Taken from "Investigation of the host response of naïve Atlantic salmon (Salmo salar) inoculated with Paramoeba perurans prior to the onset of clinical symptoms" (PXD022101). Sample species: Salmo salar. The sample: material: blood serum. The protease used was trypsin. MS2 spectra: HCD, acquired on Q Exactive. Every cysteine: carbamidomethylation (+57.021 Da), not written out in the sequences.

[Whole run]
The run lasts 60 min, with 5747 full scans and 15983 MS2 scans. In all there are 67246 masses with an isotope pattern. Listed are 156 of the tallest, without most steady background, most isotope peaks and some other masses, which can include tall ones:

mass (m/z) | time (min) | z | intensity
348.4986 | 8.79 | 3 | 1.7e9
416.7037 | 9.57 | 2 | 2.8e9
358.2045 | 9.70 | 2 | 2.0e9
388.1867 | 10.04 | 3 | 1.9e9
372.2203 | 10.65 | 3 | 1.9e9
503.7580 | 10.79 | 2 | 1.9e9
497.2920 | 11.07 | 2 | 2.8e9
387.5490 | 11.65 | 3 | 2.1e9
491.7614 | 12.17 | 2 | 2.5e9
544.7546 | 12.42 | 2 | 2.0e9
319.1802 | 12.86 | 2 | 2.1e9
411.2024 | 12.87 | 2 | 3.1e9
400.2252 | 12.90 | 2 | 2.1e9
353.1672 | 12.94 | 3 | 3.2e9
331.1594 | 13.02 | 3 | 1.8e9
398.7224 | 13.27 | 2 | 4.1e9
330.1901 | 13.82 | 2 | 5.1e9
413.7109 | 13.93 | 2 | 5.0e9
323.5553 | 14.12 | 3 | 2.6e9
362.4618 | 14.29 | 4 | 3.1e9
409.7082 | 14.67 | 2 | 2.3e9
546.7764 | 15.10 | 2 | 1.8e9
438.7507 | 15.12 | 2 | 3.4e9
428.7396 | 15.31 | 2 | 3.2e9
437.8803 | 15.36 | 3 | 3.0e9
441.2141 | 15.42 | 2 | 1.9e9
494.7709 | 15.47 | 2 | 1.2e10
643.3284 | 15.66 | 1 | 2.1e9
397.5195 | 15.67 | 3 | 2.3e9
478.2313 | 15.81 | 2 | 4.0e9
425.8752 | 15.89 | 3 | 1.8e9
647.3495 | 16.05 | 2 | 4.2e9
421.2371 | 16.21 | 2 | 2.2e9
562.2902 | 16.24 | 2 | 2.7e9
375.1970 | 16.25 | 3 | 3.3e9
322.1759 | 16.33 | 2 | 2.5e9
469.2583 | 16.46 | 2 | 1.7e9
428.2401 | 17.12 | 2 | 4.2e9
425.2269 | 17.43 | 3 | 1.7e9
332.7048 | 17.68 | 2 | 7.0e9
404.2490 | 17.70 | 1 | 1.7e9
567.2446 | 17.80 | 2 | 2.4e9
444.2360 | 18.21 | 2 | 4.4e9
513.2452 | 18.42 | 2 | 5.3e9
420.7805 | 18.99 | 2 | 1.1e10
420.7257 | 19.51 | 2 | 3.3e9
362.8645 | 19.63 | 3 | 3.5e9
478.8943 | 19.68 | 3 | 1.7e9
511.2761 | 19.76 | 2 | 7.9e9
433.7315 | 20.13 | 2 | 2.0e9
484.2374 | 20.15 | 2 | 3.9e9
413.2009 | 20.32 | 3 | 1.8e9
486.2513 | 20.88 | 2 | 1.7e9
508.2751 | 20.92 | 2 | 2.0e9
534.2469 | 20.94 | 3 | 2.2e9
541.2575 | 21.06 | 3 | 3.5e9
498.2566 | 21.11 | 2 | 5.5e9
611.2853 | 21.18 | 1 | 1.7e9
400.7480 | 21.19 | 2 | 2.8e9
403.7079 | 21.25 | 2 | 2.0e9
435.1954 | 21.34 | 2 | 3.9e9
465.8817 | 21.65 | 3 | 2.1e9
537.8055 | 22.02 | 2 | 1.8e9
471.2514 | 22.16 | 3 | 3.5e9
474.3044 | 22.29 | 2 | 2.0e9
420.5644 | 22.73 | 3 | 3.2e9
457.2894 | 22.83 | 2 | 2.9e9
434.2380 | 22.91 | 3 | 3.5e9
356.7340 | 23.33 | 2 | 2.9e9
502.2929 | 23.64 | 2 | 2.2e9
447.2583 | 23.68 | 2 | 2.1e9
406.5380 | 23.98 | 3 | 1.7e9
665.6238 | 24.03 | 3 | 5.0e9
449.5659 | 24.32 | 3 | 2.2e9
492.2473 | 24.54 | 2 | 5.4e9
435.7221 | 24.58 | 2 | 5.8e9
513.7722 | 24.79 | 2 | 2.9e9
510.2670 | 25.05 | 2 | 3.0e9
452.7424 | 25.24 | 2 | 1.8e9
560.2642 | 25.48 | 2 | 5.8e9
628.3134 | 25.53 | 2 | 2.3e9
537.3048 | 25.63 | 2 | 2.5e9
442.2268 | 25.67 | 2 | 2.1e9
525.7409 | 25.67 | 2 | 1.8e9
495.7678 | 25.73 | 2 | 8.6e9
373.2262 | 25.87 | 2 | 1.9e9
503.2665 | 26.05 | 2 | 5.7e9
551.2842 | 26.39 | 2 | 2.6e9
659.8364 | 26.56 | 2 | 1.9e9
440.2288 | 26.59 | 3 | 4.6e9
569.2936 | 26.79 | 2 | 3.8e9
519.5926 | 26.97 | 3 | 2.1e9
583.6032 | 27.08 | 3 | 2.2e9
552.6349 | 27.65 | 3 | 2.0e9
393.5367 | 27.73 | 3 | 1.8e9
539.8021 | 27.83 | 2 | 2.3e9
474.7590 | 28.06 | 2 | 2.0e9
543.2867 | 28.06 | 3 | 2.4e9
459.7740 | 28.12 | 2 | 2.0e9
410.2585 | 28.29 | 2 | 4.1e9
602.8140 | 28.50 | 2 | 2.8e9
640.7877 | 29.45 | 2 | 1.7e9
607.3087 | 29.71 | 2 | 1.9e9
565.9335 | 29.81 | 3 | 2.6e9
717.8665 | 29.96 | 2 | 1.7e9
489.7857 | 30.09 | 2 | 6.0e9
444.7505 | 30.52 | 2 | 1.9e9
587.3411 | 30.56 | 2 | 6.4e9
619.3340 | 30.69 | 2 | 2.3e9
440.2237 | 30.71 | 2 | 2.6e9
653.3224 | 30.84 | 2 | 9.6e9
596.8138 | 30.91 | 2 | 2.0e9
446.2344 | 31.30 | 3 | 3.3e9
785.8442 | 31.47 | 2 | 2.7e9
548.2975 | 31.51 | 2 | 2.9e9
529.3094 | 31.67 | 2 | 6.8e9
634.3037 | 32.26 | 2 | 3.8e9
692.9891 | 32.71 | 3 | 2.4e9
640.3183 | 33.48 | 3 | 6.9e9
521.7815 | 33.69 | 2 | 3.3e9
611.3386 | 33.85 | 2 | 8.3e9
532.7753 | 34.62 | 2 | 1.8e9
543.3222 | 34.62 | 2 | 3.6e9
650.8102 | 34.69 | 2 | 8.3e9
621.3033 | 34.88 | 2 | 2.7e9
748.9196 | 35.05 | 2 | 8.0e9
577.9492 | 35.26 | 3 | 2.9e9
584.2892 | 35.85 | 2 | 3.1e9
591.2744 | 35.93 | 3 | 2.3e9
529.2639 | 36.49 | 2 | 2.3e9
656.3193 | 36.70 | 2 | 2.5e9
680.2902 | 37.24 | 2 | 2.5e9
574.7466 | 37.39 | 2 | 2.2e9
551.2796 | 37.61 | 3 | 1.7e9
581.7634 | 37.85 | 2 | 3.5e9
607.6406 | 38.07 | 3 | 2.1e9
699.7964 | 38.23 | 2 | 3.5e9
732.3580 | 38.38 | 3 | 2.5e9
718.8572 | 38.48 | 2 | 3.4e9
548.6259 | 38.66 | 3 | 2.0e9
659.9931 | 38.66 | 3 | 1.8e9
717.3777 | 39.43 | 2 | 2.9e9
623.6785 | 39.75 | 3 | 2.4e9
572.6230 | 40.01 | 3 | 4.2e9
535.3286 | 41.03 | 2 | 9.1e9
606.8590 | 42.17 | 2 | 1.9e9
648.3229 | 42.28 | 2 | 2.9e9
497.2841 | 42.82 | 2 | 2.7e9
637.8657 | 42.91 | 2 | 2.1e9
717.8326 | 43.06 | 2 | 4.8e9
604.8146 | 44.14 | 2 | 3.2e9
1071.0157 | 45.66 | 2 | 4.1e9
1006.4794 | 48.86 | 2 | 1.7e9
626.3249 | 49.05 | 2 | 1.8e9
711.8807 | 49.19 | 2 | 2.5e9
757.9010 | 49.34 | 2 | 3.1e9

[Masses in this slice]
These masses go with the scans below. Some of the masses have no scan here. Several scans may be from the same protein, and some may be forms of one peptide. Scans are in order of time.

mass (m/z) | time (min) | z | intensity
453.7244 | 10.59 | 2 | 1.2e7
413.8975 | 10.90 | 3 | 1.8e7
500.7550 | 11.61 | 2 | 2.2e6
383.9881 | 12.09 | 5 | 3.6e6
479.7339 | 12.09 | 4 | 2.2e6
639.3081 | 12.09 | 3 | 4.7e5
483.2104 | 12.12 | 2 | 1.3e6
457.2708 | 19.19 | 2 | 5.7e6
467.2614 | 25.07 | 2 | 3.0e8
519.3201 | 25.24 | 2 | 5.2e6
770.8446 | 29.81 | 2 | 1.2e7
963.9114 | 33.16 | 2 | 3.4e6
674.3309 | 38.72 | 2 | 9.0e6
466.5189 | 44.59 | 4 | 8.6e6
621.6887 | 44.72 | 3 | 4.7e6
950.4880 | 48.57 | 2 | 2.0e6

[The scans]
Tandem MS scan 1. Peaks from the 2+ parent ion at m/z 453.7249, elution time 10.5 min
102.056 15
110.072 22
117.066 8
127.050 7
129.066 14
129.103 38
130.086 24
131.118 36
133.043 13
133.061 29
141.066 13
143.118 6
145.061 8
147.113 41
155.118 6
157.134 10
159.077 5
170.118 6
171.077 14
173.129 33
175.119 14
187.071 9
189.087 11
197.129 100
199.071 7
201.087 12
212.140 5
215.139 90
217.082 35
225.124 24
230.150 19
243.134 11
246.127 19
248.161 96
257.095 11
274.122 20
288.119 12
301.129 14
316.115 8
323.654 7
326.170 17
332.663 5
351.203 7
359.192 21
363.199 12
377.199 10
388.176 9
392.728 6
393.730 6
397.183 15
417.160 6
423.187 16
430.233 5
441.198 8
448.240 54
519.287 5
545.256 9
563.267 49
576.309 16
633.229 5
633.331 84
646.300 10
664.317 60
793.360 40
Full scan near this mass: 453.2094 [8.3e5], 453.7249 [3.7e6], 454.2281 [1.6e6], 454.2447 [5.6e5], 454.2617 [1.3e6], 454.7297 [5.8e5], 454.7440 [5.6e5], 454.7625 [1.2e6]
Assigned peaks: {"y7": 633.331, "y8": 793.360, "b2": 274.122, "a2": 246.127, "y6": 576.309, "y8^2+": 397.183, "y1": 175.119, "C(cam) immonium": 133.043, "y3": 363.199, "y8-H2O^2+": 388.176, "y5": 519.287}
Match: ICGGGVTSR 95%
From: A disintegrin and metalloproteinase with thrombospondin motifs 13 (adamts13, A0A1S3NJZ7)

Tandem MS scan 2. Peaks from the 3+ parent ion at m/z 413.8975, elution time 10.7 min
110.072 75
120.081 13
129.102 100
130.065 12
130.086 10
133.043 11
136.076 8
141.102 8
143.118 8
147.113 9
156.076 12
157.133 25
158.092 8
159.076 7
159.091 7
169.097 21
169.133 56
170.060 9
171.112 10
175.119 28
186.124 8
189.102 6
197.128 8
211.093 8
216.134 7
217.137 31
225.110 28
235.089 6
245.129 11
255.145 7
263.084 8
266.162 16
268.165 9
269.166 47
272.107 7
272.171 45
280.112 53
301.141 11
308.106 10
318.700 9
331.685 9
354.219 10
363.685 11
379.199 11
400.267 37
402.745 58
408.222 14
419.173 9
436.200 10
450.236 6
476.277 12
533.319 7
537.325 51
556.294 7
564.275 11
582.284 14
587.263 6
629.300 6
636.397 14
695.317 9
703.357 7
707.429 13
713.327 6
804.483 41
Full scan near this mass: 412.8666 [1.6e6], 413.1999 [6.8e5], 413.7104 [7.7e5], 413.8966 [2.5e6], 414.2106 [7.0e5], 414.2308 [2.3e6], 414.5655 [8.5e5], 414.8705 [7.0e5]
Assigned peaks: none made
Match: no confident match

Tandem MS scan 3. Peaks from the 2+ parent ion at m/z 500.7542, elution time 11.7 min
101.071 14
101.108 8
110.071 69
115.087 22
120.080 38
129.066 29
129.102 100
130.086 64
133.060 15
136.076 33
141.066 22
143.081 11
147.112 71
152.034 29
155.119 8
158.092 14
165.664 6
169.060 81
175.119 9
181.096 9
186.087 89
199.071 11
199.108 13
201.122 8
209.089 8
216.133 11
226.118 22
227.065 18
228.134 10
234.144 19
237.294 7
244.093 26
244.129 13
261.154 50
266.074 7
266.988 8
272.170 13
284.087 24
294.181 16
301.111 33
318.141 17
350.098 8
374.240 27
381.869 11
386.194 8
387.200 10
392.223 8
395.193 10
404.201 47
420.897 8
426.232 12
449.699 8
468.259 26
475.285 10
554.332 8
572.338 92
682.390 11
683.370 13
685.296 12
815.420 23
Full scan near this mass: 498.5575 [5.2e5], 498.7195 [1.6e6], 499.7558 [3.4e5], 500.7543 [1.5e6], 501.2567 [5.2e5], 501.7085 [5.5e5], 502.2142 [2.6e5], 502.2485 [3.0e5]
Assigned peaks: {"y1-H2O": 129.102, "y5": 572.338, "b2": 186.087, "b2-NH3": 169.060, "y1": 147.112, "y1-NH3": 130.086, "y2": 261.154, "b3": 301.111, "y3": 374.240, "int(QD)": 244.093, "b3-NH3": 284.087, "y7": 815.420, "int(QP)": 226.118, "a2": 158.092, "Q immonium": 101.071, "int(PT)": 199.108, "y2-NH3": 244.129, "y6-NH3": 683.370, "int(PTLN)": 426.232, "y6-H2O": 682.390, "y4": 475.285, "int(LN)": 228.134, "int(PT-H2O)": 181.096, "K immonium": 101.108, "y5-H2O": 554.332}
Match: GQDQPTLNK 99%
From: A disintegrin and metalloproteinase with thrombospondin motifs 13 (adamts13, A0A1S3NJZ7)

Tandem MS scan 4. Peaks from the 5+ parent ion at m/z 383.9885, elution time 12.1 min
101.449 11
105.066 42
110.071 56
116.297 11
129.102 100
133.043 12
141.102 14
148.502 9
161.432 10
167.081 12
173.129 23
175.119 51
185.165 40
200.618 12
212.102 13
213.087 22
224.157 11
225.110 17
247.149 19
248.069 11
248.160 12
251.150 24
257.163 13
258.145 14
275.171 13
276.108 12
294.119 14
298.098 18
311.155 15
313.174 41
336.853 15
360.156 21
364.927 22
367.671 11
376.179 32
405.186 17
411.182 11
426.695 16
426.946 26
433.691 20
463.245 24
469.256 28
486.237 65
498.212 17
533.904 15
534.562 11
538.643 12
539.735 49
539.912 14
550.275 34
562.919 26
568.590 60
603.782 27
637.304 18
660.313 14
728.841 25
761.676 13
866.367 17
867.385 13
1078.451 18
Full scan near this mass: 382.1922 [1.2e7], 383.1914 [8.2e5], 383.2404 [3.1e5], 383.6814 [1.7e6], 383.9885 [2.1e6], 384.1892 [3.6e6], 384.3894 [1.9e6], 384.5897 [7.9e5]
Assigned peaks: {"y12^3+": 486.237, "y14^3+": 568.590, "H immonium": 110.071, "y1": 175.119, "y9^2+": 539.735, "a2": 185.165, "y4": 550.275, "y6^2+": 376.179, "y10^2+": 603.782, "y12^2+": 728.841, "y3": 463.245, "int(HI)": 251.150, "int(PD)": 213.087, "y9^3+": 360.156, "y7^2+": 433.691, "y9": 1078.451, "int(CH)": 298.098, "y5": 637.304, "int(LSCH)": 498.212, "y7": 866.367, "y11^2+": 660.313, "C(cam) immonium": 133.043, "int(SC)": 248.069, "int(CHI)": 411.182, "y6-NH3^2+": 367.671}
Match: VLSCHIKPDDNSSCKR 99%
From: A disintegrin and metalloproteinase with thrombospondin motifs 13 (adamts13, A0A1S3NJZ7)

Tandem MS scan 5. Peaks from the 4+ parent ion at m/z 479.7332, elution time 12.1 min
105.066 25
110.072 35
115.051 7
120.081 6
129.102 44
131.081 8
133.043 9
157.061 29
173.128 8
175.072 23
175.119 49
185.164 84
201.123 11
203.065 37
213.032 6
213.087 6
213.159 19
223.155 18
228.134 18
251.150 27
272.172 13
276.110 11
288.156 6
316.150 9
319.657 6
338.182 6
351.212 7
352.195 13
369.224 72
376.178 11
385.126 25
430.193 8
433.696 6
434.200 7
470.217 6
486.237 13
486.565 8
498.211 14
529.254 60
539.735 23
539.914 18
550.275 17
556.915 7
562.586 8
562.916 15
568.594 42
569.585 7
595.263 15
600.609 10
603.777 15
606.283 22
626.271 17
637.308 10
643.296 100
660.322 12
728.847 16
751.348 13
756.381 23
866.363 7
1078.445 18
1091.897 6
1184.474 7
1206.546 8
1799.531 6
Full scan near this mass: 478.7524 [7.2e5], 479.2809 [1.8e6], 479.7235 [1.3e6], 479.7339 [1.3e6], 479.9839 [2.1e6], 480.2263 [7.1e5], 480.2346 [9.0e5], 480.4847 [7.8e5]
The same neutral mass as scan 4, at another charge and at about the same time. The peaks in common include that scan's y7^2+, y9, y9^2+, y10^2+, y11^2+, y12^2+, y12^3+ and y14^3+.
Assigned peaks: {"a2": 185.164, "y1": 175.119, "y14^3+": 568.594, "H immonium": 110.072, "int(SCH)": 385.126, "y9^2+": 539.735, "y15^3+": 606.283, "b2": 213.159, "y9": 1078.445, "y4": 550.275, "y12^2+": 728.847, "y10-NH3^2+": 595.263, "y10^2+": 603.777, "int(LSCH)": 498.211, "y6": 751.348, "y12^3+": 486.237, "y11^2+": 660.322, "y6^2+": 376.178, "y5": 637.308, "C(cam) immonium": 133.043, "y10": 1206.546, "y7": 866.363, "y7^2+ 13C": 434.200, "y7^2+": 433.696}
Match: VLSCHIKPDDNSSCKR 99%
From: A disintegrin and metalloproteinase with thrombospondin motifs 13 (adamts13, A0A1S3NJZ7)

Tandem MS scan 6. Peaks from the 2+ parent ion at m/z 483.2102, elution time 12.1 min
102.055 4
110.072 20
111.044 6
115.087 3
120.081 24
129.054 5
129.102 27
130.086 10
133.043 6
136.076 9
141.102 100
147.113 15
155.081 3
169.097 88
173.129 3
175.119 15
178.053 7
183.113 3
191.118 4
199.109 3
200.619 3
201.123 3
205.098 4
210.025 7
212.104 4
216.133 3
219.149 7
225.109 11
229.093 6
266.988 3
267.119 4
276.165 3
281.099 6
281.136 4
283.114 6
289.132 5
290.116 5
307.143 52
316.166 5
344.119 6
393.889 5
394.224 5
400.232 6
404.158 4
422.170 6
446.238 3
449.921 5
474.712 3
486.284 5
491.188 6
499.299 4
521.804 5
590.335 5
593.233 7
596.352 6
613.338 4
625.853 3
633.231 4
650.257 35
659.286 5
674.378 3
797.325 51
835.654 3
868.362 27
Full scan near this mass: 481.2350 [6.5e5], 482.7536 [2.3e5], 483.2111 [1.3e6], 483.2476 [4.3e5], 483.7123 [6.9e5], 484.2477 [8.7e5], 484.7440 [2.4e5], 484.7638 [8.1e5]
Assigned peaks: {"a2": 141.102, "b2": 169.097, "y2": 307.143, "y7": 797.325, "y6": 650.257, "y8": 868.362, "y1-H2O": 129.102, "F immonium": 120.081, "y1": 147.113, "y1-NH3": 130.086, "y5": 593.233, "C(cam) immonium": 133.043, "y3": 422.170, "int(GGN)": 229.093, "int(GGND)": 344.119, "y2-NH3": 290.116, "y2-H2O": 289.132, "b3": 316.166, "y3-H2O": 404.158, "int(FG)": 205.098, "y6-NH3": 633.231}
Match: PAFGGNDCK 99%
From: A disintegrin and metalloproteinase with thrombospondin motifs 13 (adamts13, A0A1S3NJZ7)

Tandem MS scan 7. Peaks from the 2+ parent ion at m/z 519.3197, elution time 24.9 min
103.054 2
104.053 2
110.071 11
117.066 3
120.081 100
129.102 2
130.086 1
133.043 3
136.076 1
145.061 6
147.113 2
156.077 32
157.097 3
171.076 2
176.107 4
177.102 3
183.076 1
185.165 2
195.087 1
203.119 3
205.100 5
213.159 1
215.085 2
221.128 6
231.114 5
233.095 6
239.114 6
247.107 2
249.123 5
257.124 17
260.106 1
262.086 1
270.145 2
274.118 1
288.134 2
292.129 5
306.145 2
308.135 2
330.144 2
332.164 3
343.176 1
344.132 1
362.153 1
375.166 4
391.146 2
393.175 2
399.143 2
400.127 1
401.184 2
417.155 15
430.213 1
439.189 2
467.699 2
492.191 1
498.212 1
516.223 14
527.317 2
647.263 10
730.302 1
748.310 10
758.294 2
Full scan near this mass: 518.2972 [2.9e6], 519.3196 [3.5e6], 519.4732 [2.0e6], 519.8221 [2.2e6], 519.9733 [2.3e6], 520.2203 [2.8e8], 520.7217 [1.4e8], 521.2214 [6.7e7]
Assigned peaks: {"a2": 185.165, "y1-H2O": 129.102, "y1": 147.113, "y5": 527.317, "b2": 213.159, "y1-NH3": 130.086}
Match: VLINAPPSVK 90%
From: A disintegrin and metalloproteinase with thrombospondin motifs 13 (adamts13, A0A1S3NJZ7)
Likely co-fragmented peptide: SGFTMVCTH (2+), giving b2 145.061, y1 156.077, y2 257.124, b3 292.129, b4 393.175, y3 417.155, y4 516.223, y5 647.263, y6 748.310

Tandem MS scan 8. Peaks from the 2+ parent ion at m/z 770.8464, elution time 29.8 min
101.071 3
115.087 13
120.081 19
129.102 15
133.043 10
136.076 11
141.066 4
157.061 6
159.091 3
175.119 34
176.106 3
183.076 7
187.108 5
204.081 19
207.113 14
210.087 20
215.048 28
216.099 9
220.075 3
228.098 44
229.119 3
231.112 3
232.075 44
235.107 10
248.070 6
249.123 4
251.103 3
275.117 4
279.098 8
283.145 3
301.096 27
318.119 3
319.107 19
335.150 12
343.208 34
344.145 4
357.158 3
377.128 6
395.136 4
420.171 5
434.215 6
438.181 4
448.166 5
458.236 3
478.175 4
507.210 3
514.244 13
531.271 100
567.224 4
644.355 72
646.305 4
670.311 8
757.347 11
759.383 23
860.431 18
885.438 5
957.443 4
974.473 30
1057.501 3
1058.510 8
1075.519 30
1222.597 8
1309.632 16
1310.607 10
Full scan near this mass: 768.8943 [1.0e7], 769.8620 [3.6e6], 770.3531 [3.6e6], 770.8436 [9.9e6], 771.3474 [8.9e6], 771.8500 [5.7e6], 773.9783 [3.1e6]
Assigned peaks: {"y4": 531.271, "y5": 644.355, "b2": 232.075, "y1": 175.119, "y9": 1075.519, "y8": 974.473, "b3-H2O": 301.096, "y6": 759.383, "F immonium": 120.081, "a2": 204.081, "b3": 319.107, "y7": 860.431, "y11": 1309.632, "int(SF-CO)": 207.113, "y4-NH3": 514.244, "y2": 335.150, "int(SF)": 235.107, "C(cam) immonium": 133.043, "int(TN)": 216.099, "y10": 1222.597, "int(CS)": 248.070, "int(CSF-H2O)": 377.128, "y3": 434.215, "b4-H2O": 448.166, "int(FT)": 249.123, "y8-NH3": 957.443, "int(CSF)": 395.136, "b5": 567.224, "y11-H2O^2+": 646.305, "int(DL)": 229.119, "int(PVC)": 357.158, "int(FT-H2O)": 231.112, "int(CS-CO)": 220.075}
Match: ACSFTNTDLPVCR 99%
From: A disintegrin and metalloproteinase with thrombospondin motifs 13 (adamts13, A0A1S3NJZ7)

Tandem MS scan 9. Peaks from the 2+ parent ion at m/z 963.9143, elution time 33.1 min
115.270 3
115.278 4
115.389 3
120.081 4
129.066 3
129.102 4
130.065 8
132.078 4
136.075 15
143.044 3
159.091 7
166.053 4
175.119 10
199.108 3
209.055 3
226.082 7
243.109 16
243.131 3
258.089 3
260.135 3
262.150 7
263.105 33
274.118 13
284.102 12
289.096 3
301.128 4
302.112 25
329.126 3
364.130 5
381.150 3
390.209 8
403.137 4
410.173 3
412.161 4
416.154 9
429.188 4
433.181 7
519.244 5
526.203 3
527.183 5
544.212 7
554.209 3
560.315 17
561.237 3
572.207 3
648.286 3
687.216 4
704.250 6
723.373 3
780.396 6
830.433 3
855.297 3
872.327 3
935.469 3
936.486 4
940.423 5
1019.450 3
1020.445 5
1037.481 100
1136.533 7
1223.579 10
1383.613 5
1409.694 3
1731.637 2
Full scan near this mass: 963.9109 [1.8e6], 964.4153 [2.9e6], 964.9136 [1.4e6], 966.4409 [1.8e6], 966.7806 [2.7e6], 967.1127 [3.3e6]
Assigned peaks: {"y9": 1037.481, "b2": 302.112, "y5": 560.315, "int(NQ)": 243.109, "Y immonium": 136.075, "a2": 274.118, "b2-H2O": 284.102, "y1": 175.119, "y11": 1223.579, "b3": 416.154, "y3": 390.209, "W immonium": 159.091, "b4": 544.212, "y10": 1136.533, "y2": 262.150, "y7": 780.396, "b5": 704.250, "y8": 940.423, "y12": 1383.613, "y9^2+": 519.244, "y9-NH3": 1020.445, "b4-NH3": 527.183, "int(WNQ)": 429.188, "int(NQC)": 403.137, "b5-NH3": 687.216, "int(WN)": 301.128, "b7-H2O": 872.327, "int(QC)": 289.096, "y6": 723.373, "int(PC)": 258.089, "b4-H2O": 526.203}
Match: DWNQCSVPCGYGIQSR 99%
From: A disintegrin and metalloproteinase with thrombospondin motifs 13 (adamts13, A0A1S3NJZ7)

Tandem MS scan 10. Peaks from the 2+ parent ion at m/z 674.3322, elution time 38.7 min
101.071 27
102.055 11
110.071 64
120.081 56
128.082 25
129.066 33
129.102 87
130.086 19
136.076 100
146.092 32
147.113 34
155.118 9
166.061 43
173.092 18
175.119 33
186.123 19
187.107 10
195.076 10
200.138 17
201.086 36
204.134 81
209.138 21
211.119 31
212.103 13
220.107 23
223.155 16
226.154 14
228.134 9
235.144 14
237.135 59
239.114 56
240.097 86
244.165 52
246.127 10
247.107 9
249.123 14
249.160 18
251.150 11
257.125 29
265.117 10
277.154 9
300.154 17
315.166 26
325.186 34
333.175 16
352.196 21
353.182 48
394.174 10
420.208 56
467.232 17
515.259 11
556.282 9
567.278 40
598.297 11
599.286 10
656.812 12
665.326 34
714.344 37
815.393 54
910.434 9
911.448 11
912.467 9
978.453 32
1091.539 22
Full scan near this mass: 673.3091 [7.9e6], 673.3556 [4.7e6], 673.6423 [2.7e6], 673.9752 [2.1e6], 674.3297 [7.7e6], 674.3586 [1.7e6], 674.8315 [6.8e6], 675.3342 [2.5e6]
Assigned peaks: {"Y immonium": 136.076, "y1-H2O": 129.102, "b2-NH3": 240.097, "y2": 204.134, "F immonium": 120.081, "b2-H2O": 239.114, "y4": 420.208, "y7": 815.393, "b3-NH3": 353.182, "y5": 567.278, "y6": 714.344, "precursor-H2O^2+": 665.326, "y1": 147.113, "y8": 978.453, "b2": 257.125, "a1": 101.071, "y3-H2O": 315.166, "y9": 1091.539, "b3-H2O": 352.196, "y2-H2O": 186.123, "y1-NH3": 130.086, "int(LY-CO)": 249.160, "y3": 333.175, "int(TF)": 249.123, "E immonium": 102.055, "b4-H2O": 515.259, "y2-NH3": 187.107, "int(YT)": 265.117, "int(LY)": 277.154, "int(YT-H2O)": 247.107}
Match: QQLYTFFSEGK 99%
From: A disintegrin and metalloproteinase with thrombospondin motifs 13 (adamts13, A0A1S3NJZ7)

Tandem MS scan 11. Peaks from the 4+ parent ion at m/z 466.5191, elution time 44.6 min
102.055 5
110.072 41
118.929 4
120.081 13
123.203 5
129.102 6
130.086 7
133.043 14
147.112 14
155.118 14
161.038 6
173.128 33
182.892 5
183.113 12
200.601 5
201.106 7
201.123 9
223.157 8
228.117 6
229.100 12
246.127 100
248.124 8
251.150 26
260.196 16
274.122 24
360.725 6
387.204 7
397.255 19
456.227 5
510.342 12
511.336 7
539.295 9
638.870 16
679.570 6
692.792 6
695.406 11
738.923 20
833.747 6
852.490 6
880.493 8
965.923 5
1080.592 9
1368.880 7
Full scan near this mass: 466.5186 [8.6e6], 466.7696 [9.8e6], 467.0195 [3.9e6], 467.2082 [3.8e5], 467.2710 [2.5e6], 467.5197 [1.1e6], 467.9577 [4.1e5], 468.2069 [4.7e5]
Assigned peaks: {"a2": 246.127, "H immonium": 110.072, "int(LS-CO)": 173.128, "int(IH)": 251.150, "b2": 274.122, "y13^2+": 738.923, "y3": 397.255, "y11^2+": 638.870, "y2": 260.196, "y1": 147.112, "a1": 133.043, "int(LS-H2O)": 183.113, "y4": 510.342, "y12^2+": 695.406, "int(LS)": 201.123, "int(IH-CO)": 223.157, "b3": 387.204, "y1-NH3": 130.086, "y1-H2O": 129.102, "y6-H2O^2+": 360.725, "E immonium": 102.055, "b4-H2O": 456.227}
Match: CILSIGRPLDEVIHLK 99%
From: A disintegrin and metalloproteinase with thrombospondin motifs 13 (adamts13, A0A1S3NJZ7)

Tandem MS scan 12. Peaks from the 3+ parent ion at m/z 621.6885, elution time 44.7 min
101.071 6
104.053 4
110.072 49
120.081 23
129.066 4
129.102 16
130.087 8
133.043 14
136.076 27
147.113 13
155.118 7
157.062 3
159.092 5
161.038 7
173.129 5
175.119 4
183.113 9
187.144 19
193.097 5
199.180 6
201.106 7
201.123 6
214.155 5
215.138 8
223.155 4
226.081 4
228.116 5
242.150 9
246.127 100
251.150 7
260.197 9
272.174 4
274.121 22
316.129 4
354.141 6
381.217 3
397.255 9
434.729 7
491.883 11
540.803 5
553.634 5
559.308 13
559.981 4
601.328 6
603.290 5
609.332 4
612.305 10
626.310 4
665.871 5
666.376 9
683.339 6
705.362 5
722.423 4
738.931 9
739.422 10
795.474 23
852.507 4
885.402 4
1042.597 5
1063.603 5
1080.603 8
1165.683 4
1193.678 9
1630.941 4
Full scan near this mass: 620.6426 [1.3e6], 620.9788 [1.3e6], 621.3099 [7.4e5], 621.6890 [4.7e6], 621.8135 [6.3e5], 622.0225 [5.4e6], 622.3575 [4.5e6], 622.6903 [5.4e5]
Same neutral mass as scan 11, in a different charge state and at about the same time. Recurring here: that scan's b2, y1, y2, y3 and y13^2+.
Assigned peaks: {"a2": 246.127, "H immonium": 110.072, "y14^2+": 795.474, "b2": 274.121, "y1-H2O": 129.102, "a1": 133.043, "y1": 147.113, "y3": 397.255, "y2": 260.197, "y13^2+": 738.931, "int(LS-H2O)": 183.113, "y1-NH3": 130.087, "int(IH)": 251.150, "int(LS)": 201.123, "int(LS-CO)": 173.129, "int(IH-CO)": 223.155}
Match: CILSIGRPLDEVIHLK 90%
From: A disintegrin and metalloproteinase with thrombospondin motifs 13 (adamts13, A0A1S3NJZ7)

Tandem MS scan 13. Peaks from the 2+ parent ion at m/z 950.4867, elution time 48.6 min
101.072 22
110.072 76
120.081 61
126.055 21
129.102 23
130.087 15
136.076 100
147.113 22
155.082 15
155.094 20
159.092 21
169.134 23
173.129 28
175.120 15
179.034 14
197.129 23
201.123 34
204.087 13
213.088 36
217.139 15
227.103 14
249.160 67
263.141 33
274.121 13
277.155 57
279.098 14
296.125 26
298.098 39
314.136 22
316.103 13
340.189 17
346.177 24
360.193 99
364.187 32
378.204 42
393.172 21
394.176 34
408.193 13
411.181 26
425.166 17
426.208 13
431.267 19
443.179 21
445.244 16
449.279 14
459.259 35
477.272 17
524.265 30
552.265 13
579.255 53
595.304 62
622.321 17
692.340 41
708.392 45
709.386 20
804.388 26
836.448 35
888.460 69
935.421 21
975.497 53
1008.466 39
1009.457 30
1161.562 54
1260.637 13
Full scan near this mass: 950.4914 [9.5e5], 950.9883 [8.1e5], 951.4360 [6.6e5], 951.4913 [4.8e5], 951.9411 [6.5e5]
Assigned peaks: {"Y immonium": 136.076, "b3-H2O": 360.193, "y8": 888.460, "a2": 249.160, "b2": 277.155, "y10": 1161.562, "y5": 579.255, "y9": 975.497, "b3": 378.204, "y6": 692.340, "b4-H2O": 459.259, "y3": 394.176, "int(TV)": 201.123, "int(VY)": 263.141, "int(TVY)": 364.187, "int(TV-CO)": 173.129, "int(TVY-H2O)": 346.177, "int(PV-CO)": 169.134, "int(PV)": 197.129, "y1-H2O": 129.102, "Q immonium": 101.072, "y1": 147.113, "W immonium": 159.092, "b5-H2O": 622.321, "b4": 477.272, "y1-NH3": 130.087, "a4": 449.279, "y11": 1260.637, "int(WS)": 274.121}
Match: YLTVYVWSPVIGQCSK 99%
From: A disintegrin and metalloproteinase with thrombospondin motifs 13 (adamts13, A0A1S3NJZ7)

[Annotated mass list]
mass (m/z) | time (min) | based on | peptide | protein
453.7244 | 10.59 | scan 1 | ICGGGVTSR | adamts13
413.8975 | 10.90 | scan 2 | unlabelled | -
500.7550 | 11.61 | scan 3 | GQDQPTLNK | adamts13
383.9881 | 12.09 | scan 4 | VLSCHIKPDDNSSCKR | adamts13
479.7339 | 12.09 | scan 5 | VLSCHIKPDDNSSCKR | adamts13
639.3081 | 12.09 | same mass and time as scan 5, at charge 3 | VLSCHIKPDDNSSCKR | adamts13
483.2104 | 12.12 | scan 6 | PAFGGNDCK | adamts13
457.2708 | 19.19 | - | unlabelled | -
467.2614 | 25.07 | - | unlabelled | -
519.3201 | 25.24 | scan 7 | VLINAPPSVK | adamts13
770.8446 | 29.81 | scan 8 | ACSFTNTDLPVCR | adamts13
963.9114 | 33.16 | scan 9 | DWNQCSVPCGYGIQSR | adamts13
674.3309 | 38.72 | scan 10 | QQLYTFFSEGK | adamts13
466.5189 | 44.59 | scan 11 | CILSIGRPLDEVIHLK | adamts13
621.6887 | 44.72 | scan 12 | CILSIGRPLDEVIHLK | adamts13
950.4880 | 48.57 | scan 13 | YLTVYVWSPVIGQCSK | adamts13

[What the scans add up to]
- Scans 1, 3, 4, 5, 6, 7, 8, 9, 10, 11, 12 and 13: 10 peptides of A disintegrin and metalloproteinase with thrombospondin motifs 13 (adamts13, A0A1S3NJZ7). These scans cover residues 397-407, 446-474, 526-534, 543-551, 1004-1012, 1022-1037, 1210-1225, 1358-1373 and 1472-1481 of its 1555 residues.